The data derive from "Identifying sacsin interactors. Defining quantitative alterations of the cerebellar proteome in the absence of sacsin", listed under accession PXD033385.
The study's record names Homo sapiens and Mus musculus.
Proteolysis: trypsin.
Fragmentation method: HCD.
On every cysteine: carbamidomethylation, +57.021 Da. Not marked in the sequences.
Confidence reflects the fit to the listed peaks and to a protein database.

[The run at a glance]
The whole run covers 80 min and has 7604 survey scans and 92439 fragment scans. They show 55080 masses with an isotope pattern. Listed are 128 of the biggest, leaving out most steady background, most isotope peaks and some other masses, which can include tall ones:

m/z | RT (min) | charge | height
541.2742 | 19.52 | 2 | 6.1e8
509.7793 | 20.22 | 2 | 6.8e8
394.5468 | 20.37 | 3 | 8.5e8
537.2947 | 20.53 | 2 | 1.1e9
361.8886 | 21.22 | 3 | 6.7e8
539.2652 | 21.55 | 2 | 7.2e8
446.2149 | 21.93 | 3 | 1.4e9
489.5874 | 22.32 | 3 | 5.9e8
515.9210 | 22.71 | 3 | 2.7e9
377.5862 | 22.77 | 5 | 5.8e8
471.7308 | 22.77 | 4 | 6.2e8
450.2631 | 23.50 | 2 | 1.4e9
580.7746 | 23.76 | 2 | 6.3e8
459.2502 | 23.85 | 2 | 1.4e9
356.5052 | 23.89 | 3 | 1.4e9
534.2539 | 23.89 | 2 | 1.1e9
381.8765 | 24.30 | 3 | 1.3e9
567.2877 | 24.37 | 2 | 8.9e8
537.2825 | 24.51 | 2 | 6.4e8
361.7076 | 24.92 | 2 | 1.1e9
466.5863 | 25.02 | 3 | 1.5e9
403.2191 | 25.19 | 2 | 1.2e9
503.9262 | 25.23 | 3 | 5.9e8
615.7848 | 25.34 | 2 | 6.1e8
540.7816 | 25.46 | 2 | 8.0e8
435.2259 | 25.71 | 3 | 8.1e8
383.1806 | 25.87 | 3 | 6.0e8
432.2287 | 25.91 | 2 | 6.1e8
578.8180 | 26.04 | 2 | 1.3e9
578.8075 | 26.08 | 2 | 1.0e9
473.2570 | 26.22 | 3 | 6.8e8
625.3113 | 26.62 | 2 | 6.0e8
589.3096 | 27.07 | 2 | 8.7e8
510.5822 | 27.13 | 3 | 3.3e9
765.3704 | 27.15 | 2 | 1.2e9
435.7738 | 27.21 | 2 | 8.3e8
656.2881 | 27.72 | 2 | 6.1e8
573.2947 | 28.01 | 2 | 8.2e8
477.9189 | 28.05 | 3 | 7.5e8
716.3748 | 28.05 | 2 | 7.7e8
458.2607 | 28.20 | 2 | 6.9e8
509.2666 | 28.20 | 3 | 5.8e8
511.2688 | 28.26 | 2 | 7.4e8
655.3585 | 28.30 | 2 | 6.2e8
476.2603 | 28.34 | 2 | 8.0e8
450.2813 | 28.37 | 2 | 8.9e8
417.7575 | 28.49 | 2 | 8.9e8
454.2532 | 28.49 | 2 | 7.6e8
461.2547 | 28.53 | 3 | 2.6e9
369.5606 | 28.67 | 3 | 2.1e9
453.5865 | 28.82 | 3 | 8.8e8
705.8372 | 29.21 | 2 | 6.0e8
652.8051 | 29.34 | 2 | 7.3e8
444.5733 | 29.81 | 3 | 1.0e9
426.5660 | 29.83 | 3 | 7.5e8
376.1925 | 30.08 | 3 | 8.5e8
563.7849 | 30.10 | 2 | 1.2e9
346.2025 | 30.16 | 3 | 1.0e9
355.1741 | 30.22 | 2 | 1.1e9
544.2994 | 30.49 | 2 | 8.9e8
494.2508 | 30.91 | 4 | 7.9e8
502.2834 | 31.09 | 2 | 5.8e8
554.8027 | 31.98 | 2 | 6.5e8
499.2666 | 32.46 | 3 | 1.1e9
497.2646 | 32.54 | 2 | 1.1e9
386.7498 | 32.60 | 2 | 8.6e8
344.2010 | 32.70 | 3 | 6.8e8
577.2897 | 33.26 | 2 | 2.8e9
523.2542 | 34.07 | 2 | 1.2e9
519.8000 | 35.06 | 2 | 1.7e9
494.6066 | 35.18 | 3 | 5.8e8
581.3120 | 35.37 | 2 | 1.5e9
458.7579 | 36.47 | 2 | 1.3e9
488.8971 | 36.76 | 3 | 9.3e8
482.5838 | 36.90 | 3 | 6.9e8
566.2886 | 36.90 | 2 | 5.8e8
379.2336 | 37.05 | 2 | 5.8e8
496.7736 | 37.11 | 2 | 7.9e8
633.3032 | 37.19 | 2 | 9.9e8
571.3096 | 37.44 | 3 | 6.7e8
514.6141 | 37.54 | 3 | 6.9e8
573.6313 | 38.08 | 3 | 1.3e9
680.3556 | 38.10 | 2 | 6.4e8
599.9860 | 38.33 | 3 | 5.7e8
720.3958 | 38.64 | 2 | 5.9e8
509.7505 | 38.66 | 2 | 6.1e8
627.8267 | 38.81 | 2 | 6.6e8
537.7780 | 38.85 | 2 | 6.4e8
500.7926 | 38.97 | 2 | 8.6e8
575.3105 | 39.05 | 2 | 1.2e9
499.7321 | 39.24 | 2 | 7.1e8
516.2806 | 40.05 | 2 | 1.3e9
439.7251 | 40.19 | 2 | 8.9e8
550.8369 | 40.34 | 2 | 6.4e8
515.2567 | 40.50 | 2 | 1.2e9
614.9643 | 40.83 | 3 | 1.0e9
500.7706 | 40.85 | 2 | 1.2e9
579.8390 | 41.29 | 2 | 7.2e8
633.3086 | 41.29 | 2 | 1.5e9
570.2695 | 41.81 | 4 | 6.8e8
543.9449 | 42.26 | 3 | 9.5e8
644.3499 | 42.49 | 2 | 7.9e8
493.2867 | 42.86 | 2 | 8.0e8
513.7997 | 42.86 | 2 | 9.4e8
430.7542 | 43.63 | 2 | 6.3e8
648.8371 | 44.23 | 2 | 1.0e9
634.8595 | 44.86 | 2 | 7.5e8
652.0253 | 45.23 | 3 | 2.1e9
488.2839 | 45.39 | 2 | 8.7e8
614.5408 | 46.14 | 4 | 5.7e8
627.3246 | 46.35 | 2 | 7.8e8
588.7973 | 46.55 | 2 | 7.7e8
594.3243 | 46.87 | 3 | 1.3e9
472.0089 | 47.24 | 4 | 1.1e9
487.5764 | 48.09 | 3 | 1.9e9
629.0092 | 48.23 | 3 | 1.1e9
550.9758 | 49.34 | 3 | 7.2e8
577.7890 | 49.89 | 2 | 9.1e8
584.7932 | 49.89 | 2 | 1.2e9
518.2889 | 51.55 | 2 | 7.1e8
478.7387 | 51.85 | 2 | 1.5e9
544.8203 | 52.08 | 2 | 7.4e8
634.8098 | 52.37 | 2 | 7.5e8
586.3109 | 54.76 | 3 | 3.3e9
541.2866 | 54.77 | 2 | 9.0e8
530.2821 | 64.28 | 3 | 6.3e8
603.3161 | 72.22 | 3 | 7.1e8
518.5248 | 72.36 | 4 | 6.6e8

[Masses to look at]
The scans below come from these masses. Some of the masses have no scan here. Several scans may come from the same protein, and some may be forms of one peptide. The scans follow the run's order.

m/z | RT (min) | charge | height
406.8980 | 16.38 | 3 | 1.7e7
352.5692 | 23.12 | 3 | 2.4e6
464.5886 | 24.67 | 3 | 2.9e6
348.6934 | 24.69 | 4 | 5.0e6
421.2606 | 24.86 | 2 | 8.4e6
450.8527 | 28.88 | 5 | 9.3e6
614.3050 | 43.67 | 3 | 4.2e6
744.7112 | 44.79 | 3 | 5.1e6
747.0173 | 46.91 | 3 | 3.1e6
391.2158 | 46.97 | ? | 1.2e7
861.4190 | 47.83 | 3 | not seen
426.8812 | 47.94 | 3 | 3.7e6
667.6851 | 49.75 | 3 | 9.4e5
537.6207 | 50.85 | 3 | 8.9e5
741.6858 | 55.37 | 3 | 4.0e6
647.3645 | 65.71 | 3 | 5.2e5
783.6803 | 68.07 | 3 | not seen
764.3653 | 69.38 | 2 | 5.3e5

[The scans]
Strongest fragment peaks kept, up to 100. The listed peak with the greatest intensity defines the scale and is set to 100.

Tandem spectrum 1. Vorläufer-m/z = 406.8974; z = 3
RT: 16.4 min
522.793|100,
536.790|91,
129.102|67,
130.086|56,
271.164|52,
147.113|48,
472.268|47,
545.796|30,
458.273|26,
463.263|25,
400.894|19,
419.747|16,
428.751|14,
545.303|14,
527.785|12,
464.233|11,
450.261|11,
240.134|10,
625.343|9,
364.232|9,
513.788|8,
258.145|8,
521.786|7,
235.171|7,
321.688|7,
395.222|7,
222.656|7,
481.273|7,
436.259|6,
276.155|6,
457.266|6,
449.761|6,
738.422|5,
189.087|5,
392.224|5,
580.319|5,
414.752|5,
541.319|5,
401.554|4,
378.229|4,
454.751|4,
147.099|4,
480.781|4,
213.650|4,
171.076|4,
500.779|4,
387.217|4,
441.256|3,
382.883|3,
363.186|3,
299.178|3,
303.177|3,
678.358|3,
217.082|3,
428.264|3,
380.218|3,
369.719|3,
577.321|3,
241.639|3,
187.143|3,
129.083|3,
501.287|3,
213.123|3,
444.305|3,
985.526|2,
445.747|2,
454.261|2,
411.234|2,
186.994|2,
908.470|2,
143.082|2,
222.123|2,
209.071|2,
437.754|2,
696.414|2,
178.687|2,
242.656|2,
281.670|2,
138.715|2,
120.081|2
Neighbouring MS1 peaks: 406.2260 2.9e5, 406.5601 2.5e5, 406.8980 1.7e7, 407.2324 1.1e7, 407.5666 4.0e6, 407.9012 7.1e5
Ions assigned: 147.113 = y1; 276.155 = y2; 363.186 = y3; 464.233 = y4; 577.321 = y5; 678.358 = y6; 213.650 = b3 2+; 541.319 = b4; 271.164 = b4 2+; 321.688 = b5 2+; 378.229 = b6 2+; 428.751 = b7 2+; 472.268 = b8 2+; 536.790 = b9 2+; 129.102 = y1-H2O; 130.086 = y1-NH3; 258.145 = y2-H2O; 522.793 = y9-H2O 2+; 625.343 = b5-NH3; 738.422 = b6-NH3; 369.719 = b6-NH3 2+; 419.747 = b7-H2O 2+; 463.263 = b8-H2O 2+; 527.785 = b9-H2O 2+; 400.894 = p-H2O 3+; 171.076 = int(TS-H2O); 189.087 = int(TS); 217.082 = int(DT)
Peptide matches: {"RLRDTLTSEK": "99%"}
Protein: Calcyclin-binding protein (Cacybp, Q9CXW3)

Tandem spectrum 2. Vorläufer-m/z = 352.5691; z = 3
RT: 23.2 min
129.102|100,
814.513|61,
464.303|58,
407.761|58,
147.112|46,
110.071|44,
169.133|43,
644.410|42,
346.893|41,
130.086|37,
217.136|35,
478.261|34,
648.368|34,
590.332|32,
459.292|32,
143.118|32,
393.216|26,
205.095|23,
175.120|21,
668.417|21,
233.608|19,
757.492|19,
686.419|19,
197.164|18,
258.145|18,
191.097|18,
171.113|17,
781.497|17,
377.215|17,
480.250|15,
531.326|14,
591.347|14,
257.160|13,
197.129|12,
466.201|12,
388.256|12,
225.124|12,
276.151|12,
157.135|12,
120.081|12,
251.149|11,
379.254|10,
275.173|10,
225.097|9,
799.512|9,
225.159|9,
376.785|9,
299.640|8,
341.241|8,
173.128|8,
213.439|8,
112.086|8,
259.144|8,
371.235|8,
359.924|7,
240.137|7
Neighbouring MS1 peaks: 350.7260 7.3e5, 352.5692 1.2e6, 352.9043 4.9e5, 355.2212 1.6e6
Ions assigned: 147.112 = y1; 276.151 = y2; 531.326 = y4; 644.410 = y5; 757.492 = y6; 379.254 = y6 2+; 814.513 = y7; 407.761 = y7 2+; 464.303 = y8 2+; 341.241 = b6 2+; 129.102 = y1-H2O; 130.086 = y1-NH3; 258.145 = y2-H2O; 257.160 = y4-H2O 2+; 225.159 = b2-NH3; 346.893 = p-NH3 3+; 112.086 = immonium R-NH3
Peptide matches: {"KLGLIRVEK": "99%"}
Protein: Protein adenylyltransferase SelO, mitochondrial (Selenoo, Q9DBC0)

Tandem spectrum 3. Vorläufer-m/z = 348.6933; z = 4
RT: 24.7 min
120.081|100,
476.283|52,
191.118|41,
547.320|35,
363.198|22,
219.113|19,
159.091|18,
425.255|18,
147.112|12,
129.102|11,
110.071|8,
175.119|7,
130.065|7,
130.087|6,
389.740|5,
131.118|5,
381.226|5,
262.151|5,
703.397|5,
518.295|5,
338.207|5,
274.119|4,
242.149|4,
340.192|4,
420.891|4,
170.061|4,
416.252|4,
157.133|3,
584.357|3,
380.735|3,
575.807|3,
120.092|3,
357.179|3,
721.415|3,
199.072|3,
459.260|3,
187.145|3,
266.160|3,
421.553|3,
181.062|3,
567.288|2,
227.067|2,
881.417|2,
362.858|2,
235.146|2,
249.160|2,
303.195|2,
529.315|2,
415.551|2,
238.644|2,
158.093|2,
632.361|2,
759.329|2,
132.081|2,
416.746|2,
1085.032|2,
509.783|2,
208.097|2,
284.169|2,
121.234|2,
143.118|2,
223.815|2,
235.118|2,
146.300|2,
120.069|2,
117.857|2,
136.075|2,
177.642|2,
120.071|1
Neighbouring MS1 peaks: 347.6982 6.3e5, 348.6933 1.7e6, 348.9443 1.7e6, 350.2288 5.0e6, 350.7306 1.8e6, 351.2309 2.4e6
Ions assigned: 147.112 = y1; 284.169 = y2; 381.226 = y3; 191.118 = y3 2+; 389.740 = y6 2+; 425.255 = y7 2+; 518.295 = y8 2+; 575.807 = y9 2+; 242.149 = b2; 357.179 = b3; 129.102 = y1-H2O; 130.087 = y1-NH3; 266.160 = y2-H2O; 416.746 = y7-NH3 2+; 509.783 = y8-NH3 2+; 567.288 = y9-NH3 2+; 110.071 = immonium H; 159.091 = immonium W
Peptide matches: {"LQDWALRQPHK": "99%"}
Protein: Guanidinoacetate N-methyltransferase (Gamt, O35969)

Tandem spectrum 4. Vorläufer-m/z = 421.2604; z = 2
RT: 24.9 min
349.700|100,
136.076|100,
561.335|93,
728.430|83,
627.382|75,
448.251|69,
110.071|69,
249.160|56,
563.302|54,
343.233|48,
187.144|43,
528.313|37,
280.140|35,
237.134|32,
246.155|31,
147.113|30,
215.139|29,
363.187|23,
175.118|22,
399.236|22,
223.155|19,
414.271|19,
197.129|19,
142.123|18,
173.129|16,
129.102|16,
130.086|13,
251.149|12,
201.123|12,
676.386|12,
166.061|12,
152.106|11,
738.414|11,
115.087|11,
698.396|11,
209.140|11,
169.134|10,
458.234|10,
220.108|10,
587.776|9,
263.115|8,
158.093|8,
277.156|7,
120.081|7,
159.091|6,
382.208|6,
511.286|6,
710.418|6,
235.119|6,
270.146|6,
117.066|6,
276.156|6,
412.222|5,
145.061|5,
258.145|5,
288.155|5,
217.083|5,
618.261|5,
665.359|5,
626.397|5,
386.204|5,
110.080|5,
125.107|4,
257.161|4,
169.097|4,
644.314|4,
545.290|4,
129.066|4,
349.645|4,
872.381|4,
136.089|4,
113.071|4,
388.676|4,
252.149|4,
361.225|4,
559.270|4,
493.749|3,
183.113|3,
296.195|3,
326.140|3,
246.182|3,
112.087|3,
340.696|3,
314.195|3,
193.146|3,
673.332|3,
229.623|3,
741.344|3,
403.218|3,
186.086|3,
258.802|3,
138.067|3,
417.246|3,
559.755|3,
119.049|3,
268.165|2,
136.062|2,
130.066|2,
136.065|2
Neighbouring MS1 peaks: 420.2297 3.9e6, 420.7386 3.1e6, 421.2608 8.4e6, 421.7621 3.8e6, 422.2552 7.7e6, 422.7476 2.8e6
Ions assigned: 147.113 = y1; 246.182 = y2; 343.233 = y3; 414.271 = y4; 528.313 = y5; 627.382 = y6; 314.195 = y6 2+; 728.430 = y7; 215.139 = b2; 129.102 = y1-H2O; 130.086 = y1-NH3; 511.286 = y5-NH3; 710.418 = y7-H2O; 197.129 = b2-H2O; 296.195 = b3-H2O; 187.144 = a2; 268.165 = int(APV); 382.208 = int(VNAP); 386.204 = int(TVNA)
Peptide matches: {"LTVNAPVK": "99%"}
Protein: A-kinase anchor protein SPHKAP (Sphkap, Q6NSW3)

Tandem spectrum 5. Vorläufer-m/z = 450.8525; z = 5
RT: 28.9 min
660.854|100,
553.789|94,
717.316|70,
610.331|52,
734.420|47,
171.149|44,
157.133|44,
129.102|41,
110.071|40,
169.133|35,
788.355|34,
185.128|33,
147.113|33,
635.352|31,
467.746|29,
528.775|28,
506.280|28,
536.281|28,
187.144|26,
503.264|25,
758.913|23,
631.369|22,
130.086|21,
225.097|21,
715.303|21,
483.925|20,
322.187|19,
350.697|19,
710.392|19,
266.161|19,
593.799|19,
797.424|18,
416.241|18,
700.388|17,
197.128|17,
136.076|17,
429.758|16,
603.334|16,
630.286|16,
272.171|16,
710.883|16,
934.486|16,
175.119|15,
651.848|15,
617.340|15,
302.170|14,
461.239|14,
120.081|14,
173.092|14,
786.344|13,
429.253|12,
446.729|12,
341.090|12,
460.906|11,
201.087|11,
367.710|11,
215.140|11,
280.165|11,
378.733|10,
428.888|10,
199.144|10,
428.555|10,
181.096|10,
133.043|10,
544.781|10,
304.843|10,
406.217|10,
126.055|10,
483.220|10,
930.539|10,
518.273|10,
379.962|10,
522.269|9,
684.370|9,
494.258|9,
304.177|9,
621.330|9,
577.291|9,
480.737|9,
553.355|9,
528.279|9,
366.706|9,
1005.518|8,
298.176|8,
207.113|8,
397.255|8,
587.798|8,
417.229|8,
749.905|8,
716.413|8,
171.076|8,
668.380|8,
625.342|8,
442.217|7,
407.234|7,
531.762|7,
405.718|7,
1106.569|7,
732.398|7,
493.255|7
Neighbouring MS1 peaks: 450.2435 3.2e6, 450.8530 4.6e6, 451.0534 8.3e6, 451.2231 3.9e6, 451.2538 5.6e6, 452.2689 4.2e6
Ions assigned: 147.113 = y1; 397.255 = y3; 553.355 = y4; 668.380 = y5; 797.424 = y6; 934.486 = y7; 467.746 = y7 2+; 1005.518 = y8; 503.264 = y8 2+; 1106.569 = y9; 553.789 = y9 2+; 610.331 = y10 2+; 660.854 = y11 2+; 710.392 = y12 2+; 758.913 = y13 2+; 506.280 = y13 3+; 199.144 = b2; 621.330 = b6; 734.420 = b7; 367.710 = b7 2+; 416.241 = b8 2+; 930.539 = b9; 129.102 = y1-H2O; 130.086 = y1-NH3; 494.258 = y8-H2O 2+; 544.781 = y9-H2O 2+; 651.848 = y11-H2O 2+; 749.905 = y13-H2O 2+; 302.170 = b6-H2O 2+; 716.413 = b7-H2O; 407.234 = b8-H2O 2+; 171.149 = a2; 169.133 = int(PV-CO); 173.092 = int(TA); 187.144 = int(TL-CO); 197.128 = int(PV); 215.140 = int(TL); 225.097 = int(SH); 280.165 = int(PVT-H2O); 298.176 = int(PVT); 110.071 = immonium H
Peptide matches: {"VVSHPTLPVTITAHEDRHIK": "99%"}
Protein: Striatin-3 (Strn3, Q9ERG2)

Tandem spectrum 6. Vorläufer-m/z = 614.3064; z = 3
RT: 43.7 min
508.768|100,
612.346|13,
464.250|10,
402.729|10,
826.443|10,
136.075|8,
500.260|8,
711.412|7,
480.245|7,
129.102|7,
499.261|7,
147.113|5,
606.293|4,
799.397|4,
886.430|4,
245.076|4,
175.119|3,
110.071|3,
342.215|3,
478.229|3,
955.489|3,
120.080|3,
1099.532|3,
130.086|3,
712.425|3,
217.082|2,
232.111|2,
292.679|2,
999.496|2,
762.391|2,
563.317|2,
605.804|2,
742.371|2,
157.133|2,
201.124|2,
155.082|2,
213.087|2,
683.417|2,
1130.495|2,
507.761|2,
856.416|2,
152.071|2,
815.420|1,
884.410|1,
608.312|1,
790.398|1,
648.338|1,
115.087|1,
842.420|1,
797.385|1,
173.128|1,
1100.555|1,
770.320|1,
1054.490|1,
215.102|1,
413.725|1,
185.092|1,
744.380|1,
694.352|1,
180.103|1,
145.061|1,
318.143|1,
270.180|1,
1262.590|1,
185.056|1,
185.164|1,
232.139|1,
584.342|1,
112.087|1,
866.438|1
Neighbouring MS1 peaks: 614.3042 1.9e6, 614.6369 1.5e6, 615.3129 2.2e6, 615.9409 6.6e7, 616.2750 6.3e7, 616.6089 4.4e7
Ions assigned: 147.113 = y1; 480.245 = y4; 742.371 = y6; 799.397 = y7; 886.430 = y8; 1130.495 = y10; 499.261 = b5; 612.346 = b6; 711.412 = b7; 826.443 = b8; 413.725 = b8 2+; 955.489 = b9; 1099.532 = b11; 1262.590 = b12; 129.102 = y1-H2O; 130.086 = y1-NH3; 232.111 = y4-NH3 2+; 683.417 = a7; 608.312 = p-H2O 3+; 112.087 = immonium R-NH3; 136.075 = immonium Y
Peptide matches: {"AGRVDLVDESGYVP[+15.9949]GYK": "60%"}
Protein: Tubulin polymerization-promoting protein (Tppp, Q7TQD2), if the peptide is right

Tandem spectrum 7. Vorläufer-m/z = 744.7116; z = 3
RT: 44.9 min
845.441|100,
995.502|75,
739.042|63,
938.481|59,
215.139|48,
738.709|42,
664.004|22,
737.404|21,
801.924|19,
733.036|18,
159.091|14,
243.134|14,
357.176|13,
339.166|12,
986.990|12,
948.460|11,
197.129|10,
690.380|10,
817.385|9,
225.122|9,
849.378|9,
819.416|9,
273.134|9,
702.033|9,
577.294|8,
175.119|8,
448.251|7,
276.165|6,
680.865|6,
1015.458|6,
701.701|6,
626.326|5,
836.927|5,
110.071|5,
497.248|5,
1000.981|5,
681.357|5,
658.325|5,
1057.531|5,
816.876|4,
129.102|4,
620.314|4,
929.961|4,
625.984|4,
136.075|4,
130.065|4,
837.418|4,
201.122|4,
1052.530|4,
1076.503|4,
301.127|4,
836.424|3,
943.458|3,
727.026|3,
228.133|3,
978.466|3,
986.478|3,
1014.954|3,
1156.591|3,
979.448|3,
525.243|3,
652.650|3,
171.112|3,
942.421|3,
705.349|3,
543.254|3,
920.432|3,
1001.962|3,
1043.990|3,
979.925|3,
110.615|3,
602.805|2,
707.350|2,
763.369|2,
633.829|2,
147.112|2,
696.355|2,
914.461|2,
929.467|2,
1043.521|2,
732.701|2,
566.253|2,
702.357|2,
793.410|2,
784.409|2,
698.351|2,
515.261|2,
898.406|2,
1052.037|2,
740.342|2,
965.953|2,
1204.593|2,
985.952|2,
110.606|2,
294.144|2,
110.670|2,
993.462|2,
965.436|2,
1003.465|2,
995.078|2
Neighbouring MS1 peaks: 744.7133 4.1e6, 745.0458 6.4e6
Ions assigned: 175.119 = y1; 276.165 = y2; 448.251 = y4; 577.294 = y5; 690.380 = y6; 819.416 = y7; 948.460 = y8; 1076.503 = y9; 602.805 = y10 2+; 680.865 = y11 2+; 737.404 = y12 2+; 801.924 = y13 2+; 845.441 = y14 2+; 938.481 = y15 2+; 625.984 = y15 3+; 995.502 = y16 2+; 664.004 = y16 3+; 1052.037 = y17 2+; 701.701 = y17 3+; 243.134 = b2; 357.176 = b3; 543.254 = b4; 1156.591 = b9; 707.350 = b11 2+; 943.458 = b15 2+; 793.410 = y13-NH3 2+; 836.424 = y14-H2O 2+; 836.927 = y14-NH3 2+; 929.467 = y15-H2O 2+; 929.961 = y15-NH3 2+; 986.990 = y16-NH3 2+; 1043.521 = y17-NH3 2+; 225.122 = b2-H2O; 339.166 = b3-H2O; 525.243 = b4-H2O; 633.829 = b10-H2O 2+; 698.351 = b11-H2O 2+; 763.369 = b12-NH3 2+; 215.139 = a2; 515.261 = a4; 738.709 = p-H2O 3+; 739.042 = p-NH3 3+; 228.133 = int(LN); 273.134 = int(NW-CO); 301.127 = int(NW); 159.091 = immonium W; 702.033 = y17 3+ 13C; 1052.530 = y17 2+ 13C
Peptide matches: {"ELNWSELRKQEELETATR": "99%"}
Protein: Glycerol-3-phosphate dehydrogenase, mitochondrial (Gpd2, Q64521)

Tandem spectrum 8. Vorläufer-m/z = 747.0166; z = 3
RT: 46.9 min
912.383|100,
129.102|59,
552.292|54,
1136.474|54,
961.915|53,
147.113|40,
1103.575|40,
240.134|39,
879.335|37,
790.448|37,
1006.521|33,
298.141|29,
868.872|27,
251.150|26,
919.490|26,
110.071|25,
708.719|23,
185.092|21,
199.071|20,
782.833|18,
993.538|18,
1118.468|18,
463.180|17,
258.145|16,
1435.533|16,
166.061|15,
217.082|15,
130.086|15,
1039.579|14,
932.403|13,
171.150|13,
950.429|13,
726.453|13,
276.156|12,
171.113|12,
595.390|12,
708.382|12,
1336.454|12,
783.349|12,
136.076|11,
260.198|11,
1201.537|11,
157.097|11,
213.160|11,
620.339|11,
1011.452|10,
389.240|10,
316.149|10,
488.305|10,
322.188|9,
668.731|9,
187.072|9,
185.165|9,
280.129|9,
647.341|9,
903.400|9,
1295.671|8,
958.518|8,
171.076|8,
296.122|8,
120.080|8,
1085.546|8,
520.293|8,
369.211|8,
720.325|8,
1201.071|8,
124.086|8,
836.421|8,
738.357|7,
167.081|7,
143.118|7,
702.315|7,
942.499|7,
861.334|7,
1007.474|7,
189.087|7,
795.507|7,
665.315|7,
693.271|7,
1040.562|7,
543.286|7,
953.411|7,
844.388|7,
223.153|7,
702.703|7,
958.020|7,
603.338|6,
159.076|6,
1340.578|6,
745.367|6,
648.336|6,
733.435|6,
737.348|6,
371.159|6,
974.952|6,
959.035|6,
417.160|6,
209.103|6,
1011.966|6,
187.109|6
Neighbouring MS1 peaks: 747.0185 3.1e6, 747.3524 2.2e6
Ions assigned: 147.113 = y1; 260.198 = y2; 620.339 = y5; 733.435 = y6; 790.448 = y7; 919.490 = y8; 1006.521 = y9; 1103.575 = y10; 552.292 = y10 2+; 258.145 = b2; 720.325 = b6; 1136.474 = b10; 129.102 = y1-H2O; 130.086 = y1-NH3; 726.453 = y7-CH4SO; 1039.579 = y10-CH4SO; 520.293 = y10-CH4SO 2+; 543.286 = y10-H2O 2+; 240.134 = b2-H2O; 702.315 = b6-H2O; 932.403 = b8-H2O; 1118.468 = b10-H2O; 417.160 = int(DTEA); 463.180 = int(PSYD); 693.271 = int(PSYDTE); 136.076 = immonium Y
Peptide matches: {"EKPSYDTEADPSEGLM[+15.9949]NVLK": "99%"}
Protein: Calcyclin-binding protein (Cacybp, Q9CXW3)

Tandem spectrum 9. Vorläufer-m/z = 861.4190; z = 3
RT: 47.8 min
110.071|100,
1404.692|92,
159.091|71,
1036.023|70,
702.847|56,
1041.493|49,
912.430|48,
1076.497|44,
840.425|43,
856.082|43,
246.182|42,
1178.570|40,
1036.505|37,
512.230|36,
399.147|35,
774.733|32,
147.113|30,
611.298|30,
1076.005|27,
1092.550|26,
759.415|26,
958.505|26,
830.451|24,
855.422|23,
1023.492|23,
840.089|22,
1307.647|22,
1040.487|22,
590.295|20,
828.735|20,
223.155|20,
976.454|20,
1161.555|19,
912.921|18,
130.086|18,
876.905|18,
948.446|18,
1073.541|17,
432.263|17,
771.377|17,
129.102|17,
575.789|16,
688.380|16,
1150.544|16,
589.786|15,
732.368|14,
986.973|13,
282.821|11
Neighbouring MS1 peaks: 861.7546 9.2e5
Ions assigned: 147.113 = y1; 246.182 = y2; 432.263 = y3; 688.380 = y6; 759.415 = y7; 830.451 = y8; 958.505 = y9; 1073.541 = y10; 1307.647 = y12; 1404.692 = y13; 702.847 = y13 2+; 771.377 = y14 2+; 1036.023 = y19 2+; 1092.550 = y20 2+; 399.147 = b3; 512.230 = b4; 611.298 = b5; 1041.493 = b9; 1178.570 = b10; 589.786 = b10 2+; 876.905 = b15 2+; 912.430 = b16 2+; 976.454 = b18 2+; 1040.487 = b19 2+; 1076.005 = b20 2+; 129.102 = y1-H2O; 130.086 = y1-NH3; 1023.492 = b9-H2O; 1161.555 = b10-NH3; 840.089 = p-CH4SO 3+; 855.422 = p-H2O 3+; 110.071 = immonium H; 159.091 = immonium W; 840.425 = p-CH4SO 3+ 13C; 1076.497 = b20 2+ 13C
Peptide matches: {"M[+15.9949]NHIVTLSEHPSFDQAAGQAWVK": "99%"}
Protein: A-kinase anchor protein SPHKAP (Sphkap, Q6NSW3)

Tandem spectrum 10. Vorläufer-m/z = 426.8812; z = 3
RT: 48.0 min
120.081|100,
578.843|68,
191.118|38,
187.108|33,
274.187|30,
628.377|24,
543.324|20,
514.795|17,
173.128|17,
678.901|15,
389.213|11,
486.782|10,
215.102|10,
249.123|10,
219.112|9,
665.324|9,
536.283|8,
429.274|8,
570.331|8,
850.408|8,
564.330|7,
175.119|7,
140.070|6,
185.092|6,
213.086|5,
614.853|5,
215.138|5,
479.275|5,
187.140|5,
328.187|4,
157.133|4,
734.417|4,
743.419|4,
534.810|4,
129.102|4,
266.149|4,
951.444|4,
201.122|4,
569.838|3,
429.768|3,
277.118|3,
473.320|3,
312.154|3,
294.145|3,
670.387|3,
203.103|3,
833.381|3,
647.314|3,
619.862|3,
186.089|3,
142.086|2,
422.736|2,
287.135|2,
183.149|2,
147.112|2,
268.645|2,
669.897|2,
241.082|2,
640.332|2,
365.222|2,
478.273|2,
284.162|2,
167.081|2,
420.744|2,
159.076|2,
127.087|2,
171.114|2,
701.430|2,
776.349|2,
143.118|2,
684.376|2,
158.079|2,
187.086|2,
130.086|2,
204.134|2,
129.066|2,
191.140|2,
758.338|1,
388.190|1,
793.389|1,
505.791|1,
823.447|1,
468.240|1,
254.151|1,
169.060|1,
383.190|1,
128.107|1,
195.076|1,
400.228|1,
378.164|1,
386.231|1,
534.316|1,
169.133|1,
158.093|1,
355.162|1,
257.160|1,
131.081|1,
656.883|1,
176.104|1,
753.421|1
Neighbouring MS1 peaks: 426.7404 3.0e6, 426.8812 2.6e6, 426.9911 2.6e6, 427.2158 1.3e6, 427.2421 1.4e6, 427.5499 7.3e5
Ions assigned: 175.119 = y1; 274.187 = y2; 389.213 = y3; 536.283 = y4; 268.645 = y4 2+; 665.324 = y5; 793.389 = y6; 850.408 = y7; 951.444 = y8; 215.102 = b2; 328.187 = b3; 158.093 = y1-NH3; 257.160 = y2-NH3; 647.314 = y5-H2O; 776.349 = y6-NH3; 388.190 = y6-H2O 2+; 833.381 = y7-NH3; 468.240 = b5-H2O; 187.108 = a2; 287.135 = int(TGQ); 120.081 = immonium F
Peptide matches: {"DVLTGQEFDVR": "99%"}
Protein: Glycerol-3-phosphate dehydrogenase, mitochondrial (Gpd2, Q64521)

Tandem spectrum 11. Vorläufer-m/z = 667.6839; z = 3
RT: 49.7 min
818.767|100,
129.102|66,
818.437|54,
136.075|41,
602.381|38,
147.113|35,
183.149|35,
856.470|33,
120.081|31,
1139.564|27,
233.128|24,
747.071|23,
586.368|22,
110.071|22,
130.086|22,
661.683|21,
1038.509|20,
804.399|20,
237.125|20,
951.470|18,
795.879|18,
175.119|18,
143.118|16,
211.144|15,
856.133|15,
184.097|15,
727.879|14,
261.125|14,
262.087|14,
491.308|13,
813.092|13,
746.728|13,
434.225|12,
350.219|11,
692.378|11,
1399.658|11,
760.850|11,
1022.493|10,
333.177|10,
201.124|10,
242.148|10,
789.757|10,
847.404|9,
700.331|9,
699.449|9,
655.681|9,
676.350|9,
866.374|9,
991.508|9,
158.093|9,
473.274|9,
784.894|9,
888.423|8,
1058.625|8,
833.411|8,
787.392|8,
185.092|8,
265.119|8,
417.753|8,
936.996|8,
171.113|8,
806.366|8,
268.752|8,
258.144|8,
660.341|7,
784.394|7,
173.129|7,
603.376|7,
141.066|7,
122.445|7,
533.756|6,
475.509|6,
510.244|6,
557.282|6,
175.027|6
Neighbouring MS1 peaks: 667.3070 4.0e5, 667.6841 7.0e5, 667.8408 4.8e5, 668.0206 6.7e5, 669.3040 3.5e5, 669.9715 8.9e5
Ions assigned: 147.113 = y1; 333.177 = y3; 434.225 = y4; 676.350 = y6; 804.399 = y7; 951.470 = y8; 1038.509 = y9; 1139.564 = y10; 1399.658 = y12; 700.331 = y12 2+; 602.381 = b5; 350.219 = b6 2+; 727.879 = b12 2+; 129.102 = y1-H2O; 130.086 = y1-NH3; 258.144 = y2-H2O; 787.392 = y7-NH3; 473.274 = b8-H2O 2+; 661.683 = p-H2O 3+; 120.081 = immonium F; 136.075 = immonium Y
Peptide matches: {"RFGLKPYTSFQELTGEK": "99%"}
Protein: Prostaglandin G/H synthase 1 (Ptgs1, P22437)

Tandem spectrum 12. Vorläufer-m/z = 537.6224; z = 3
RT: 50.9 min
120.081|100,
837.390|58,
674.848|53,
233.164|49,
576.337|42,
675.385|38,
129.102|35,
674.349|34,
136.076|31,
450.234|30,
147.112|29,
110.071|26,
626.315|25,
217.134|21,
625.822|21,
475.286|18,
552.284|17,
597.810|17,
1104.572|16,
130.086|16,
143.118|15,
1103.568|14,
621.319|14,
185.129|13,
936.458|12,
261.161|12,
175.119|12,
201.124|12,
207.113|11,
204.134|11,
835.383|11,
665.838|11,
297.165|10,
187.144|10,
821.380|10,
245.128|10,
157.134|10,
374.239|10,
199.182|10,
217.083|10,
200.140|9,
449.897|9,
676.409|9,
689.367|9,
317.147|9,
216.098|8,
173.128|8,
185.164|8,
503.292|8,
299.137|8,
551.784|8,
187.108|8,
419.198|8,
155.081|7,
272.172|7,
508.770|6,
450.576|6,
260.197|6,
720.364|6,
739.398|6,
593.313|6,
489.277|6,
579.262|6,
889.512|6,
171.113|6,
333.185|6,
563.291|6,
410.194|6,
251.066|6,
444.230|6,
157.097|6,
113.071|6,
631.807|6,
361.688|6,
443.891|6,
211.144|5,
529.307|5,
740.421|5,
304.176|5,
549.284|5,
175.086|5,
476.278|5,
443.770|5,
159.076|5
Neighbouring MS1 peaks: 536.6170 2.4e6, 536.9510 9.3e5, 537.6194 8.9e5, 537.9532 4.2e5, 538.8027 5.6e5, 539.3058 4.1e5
Ions assigned: 147.112 = y1; 260.197 = y2; 374.239 = y3; 475.286 = y4; 576.337 = y5; 889.512 = y8; 304.176 = b2; 621.319 = b5; 361.688 = b6 2+; 837.390 = b7; 419.198 = b7 2+; 936.458 = b8; 129.102 = y1-H2O; 130.086 = y1-NH3; 410.194 = b7-H2O 2+; 299.137 = int(TTN-H2O); 317.147 = int(TTN); 120.081 = immonium F
Peptide matches: {"FRGP[+15.9949]FTDVVTTNLK": "70%"}
Protein: Vesicle-associated membrane protein-associated protein B (Vapb, Q9QY76), if the peptide is right

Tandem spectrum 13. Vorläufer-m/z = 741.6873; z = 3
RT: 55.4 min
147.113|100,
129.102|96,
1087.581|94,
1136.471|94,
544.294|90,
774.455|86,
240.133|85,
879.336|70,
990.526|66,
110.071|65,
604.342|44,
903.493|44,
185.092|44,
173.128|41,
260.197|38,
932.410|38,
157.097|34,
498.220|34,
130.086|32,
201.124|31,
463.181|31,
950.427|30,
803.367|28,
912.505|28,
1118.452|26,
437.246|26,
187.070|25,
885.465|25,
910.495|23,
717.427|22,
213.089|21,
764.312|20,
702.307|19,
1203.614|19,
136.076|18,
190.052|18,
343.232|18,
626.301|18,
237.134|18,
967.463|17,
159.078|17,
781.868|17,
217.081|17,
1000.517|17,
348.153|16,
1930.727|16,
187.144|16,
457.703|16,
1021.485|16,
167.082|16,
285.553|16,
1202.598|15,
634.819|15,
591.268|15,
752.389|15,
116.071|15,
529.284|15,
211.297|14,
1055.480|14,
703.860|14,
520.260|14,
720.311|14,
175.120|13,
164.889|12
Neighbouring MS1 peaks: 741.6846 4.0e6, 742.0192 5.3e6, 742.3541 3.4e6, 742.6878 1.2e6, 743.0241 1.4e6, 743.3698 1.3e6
Relative to scan 8, the neutral mass is about 15.99 Da lighter. The peaks in common include that scan's b6, b10, y1 and y2. Shifted by that mass: that scan's y5 to 604.342, y7 to 774.455, y8 to 903.493, y9 to 990.526, y10 to 1087.581.
Ions assigned: 147.113 = y1; 260.197 = y2; 604.342 = y5; 717.427 = y6; 774.455 = y7; 903.493 = y8; 990.526 = y9; 1087.581 = y10; 544.294 = y10 2+; 1202.598 = y11; 720.311 = b6; 1136.471 = b10; 129.102 = y1-H2O; 130.086 = y1-NH3; 240.133 = b2-H2O; 702.307 = b6-H2O; 803.367 = b7-H2O; 932.410 = b8-H2O; 1118.452 = b10-H2O; 157.097 = int(PS-CO); 159.078 = int(AD-CO); 167.082 = int(PS-H2O); 185.092 = int(PS); 187.070 = int(AD); 217.081 = int(DT); 348.153 = int(PSY); 463.181 = int(PSYD); 136.076 = immonium Y
Peptide matches: {"EKPSYDTEADPSEGLMNVLK": "99%"}
Protein: Calcyclin-binding protein (Cacybp, Q9CXW3)

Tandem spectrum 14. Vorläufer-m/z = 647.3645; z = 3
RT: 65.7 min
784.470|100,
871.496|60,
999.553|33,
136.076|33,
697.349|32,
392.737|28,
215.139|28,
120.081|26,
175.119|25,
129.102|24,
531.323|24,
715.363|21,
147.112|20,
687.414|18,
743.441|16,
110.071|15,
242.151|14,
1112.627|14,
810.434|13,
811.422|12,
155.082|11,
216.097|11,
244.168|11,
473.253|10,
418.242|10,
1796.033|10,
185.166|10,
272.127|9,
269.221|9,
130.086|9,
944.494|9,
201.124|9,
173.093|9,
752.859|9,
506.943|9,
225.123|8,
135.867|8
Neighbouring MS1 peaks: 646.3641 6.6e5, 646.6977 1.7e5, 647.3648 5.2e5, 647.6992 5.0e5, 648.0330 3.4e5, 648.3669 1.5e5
Ions assigned: 175.119 = y1; 418.242 = y4; 531.323 = y5; 687.414 = y7; 784.470 = y8; 392.737 = y8 2+; 871.496 = y9; 999.553 = y10; 1112.627 = y11; 715.363 = b7; 225.123 = b2-H2O; 697.349 = b7-H2O; 810.434 = b8-H2O; 811.422 = b8-NH3; 215.139 = a2; 155.082 = int(PG); 173.093 = int(TA); 216.097 = int(QS); 242.151 = int(LQ)
Peptide matches: {"ELTGSNLLLQSPGVLTAAR": "99%"}
Protein: Protein EVI2A (Evi2a, P20934)

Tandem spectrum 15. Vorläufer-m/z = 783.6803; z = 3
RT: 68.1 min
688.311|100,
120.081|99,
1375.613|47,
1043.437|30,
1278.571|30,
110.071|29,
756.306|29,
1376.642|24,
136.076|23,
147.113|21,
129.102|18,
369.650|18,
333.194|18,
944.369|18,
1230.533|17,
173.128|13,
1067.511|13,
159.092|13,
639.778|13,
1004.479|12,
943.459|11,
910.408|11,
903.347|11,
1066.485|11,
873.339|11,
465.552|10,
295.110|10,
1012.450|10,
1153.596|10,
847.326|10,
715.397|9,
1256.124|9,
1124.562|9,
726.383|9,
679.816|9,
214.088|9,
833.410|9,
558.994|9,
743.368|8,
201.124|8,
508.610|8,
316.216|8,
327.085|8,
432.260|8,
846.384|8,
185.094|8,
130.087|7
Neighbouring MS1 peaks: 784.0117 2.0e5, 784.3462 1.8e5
Ions assigned: 147.113 = y1; 333.194 = y2; 432.260 = y3; 1066.485 = y9; 1278.571 = y11; 639.778 = y11 2+; 1375.613 = y12; 688.311 = y12 2+; 295.110 = b2; 756.306 = b6; 129.102 = y1-H2O; 130.087 = y1-NH3; 910.408 = b8-CH4SO; 120.081 = immonium F; 159.092 = immonium W
Peptide matches: {"FM[+15.9949]VQSM[+15.9949]FAPPDTSDMEAVWK": "90%"}
Protein: Vesicle-associated membrane protein-associated protein B (Vapb, Q9QY76)

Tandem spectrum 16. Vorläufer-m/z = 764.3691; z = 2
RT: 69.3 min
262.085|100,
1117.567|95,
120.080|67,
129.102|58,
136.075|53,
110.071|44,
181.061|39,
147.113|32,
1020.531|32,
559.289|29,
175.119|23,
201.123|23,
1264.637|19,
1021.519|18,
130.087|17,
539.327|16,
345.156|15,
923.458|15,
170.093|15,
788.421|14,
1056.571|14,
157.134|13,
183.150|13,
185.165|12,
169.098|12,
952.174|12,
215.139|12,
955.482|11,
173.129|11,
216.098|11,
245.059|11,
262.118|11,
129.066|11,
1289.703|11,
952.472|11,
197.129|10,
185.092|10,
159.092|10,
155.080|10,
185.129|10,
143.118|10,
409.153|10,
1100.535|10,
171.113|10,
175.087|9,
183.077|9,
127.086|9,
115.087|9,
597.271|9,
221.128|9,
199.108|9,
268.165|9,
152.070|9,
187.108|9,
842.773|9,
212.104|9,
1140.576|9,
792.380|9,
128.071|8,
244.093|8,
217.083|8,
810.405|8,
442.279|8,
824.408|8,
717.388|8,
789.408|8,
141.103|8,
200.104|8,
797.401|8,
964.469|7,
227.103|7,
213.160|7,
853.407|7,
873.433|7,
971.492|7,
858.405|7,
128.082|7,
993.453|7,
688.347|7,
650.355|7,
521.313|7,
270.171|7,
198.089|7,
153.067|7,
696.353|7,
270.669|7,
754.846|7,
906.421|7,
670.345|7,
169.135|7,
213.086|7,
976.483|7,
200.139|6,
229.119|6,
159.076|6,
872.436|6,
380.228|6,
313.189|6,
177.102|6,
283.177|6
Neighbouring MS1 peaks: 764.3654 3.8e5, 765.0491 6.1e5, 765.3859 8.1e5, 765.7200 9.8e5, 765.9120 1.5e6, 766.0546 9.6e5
Ions assigned: -
Peptide matches: not identified

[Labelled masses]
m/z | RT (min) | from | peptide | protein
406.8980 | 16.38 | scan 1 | RLRDTLTSEK | Cacybp
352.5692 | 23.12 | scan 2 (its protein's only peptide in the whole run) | KLGLIRVEK | Selenoo (rests on one peptide)
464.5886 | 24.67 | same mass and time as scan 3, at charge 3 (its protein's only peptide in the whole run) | LQDWALRQPHK | Gamt (rests on one peptide)
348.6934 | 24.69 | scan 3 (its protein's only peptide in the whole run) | LQDWALRQPHK | Gamt (rests on one peptide)
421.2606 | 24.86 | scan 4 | LTVNAPVK | Sphkap
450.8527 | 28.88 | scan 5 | VVSHPTLPVTITAHEDRHIK | Strn3
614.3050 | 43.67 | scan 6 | AGRVDLVDESGYVP[+15.9949]GYK (uncertain) | Tppp, if the peptide is right
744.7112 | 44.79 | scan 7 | ELNWSELRKQEELETATR | Gpd2
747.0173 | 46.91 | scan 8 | EKPSYDTEADPSEGLM[+15.9949]NVLK | Cacybp
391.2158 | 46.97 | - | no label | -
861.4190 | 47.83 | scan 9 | M[+15.9949]NHIVTLSEHPSFDQAAGQAWVK | Sphkap
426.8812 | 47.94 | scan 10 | DVLTGQEFDVR | Gpd2
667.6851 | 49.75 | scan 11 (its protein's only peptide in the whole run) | RFGLKPYTSFQELTGEK | Ptgs1 (rests on one peptide)
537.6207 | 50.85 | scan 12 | FRGP[+15.9949]FTDVVTTNLK (uncertain) | Vapb, if the peptide is right
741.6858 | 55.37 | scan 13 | EKPSYDTEADPSEGLMNVLK | Cacybp
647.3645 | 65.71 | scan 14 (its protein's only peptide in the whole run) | ELTGSNLLLQSPGVLTAAR | Evi2a (rests on one peptide)
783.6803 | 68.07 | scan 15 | FM[+15.9949]VQSM[+15.9949]FAPPDTSDMEAVWK | Vapb
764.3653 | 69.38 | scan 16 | no label | -

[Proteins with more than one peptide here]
- Scans 1, 8 and 13: 2 peptides of Calcyclin-binding protein (Cacybp, Q9CXW3). These scans cover residues 26-35 and 178-197 of its 229 residues.
- Scans 4 and 9: 2 peptides of A-kinase anchor protein SPHKAP (Sphkap, Q6NSW3). These scans cover residues 724-746 and 1234-1241 of its 1687 residues.
- Scans 7 and 10: 2 peptides of Glycerol-3-phosphate dehydrogenase, mitochondrial (Gpd2, Q64521). These scans cover residues 272-282 and 580-597 of its 727 residues.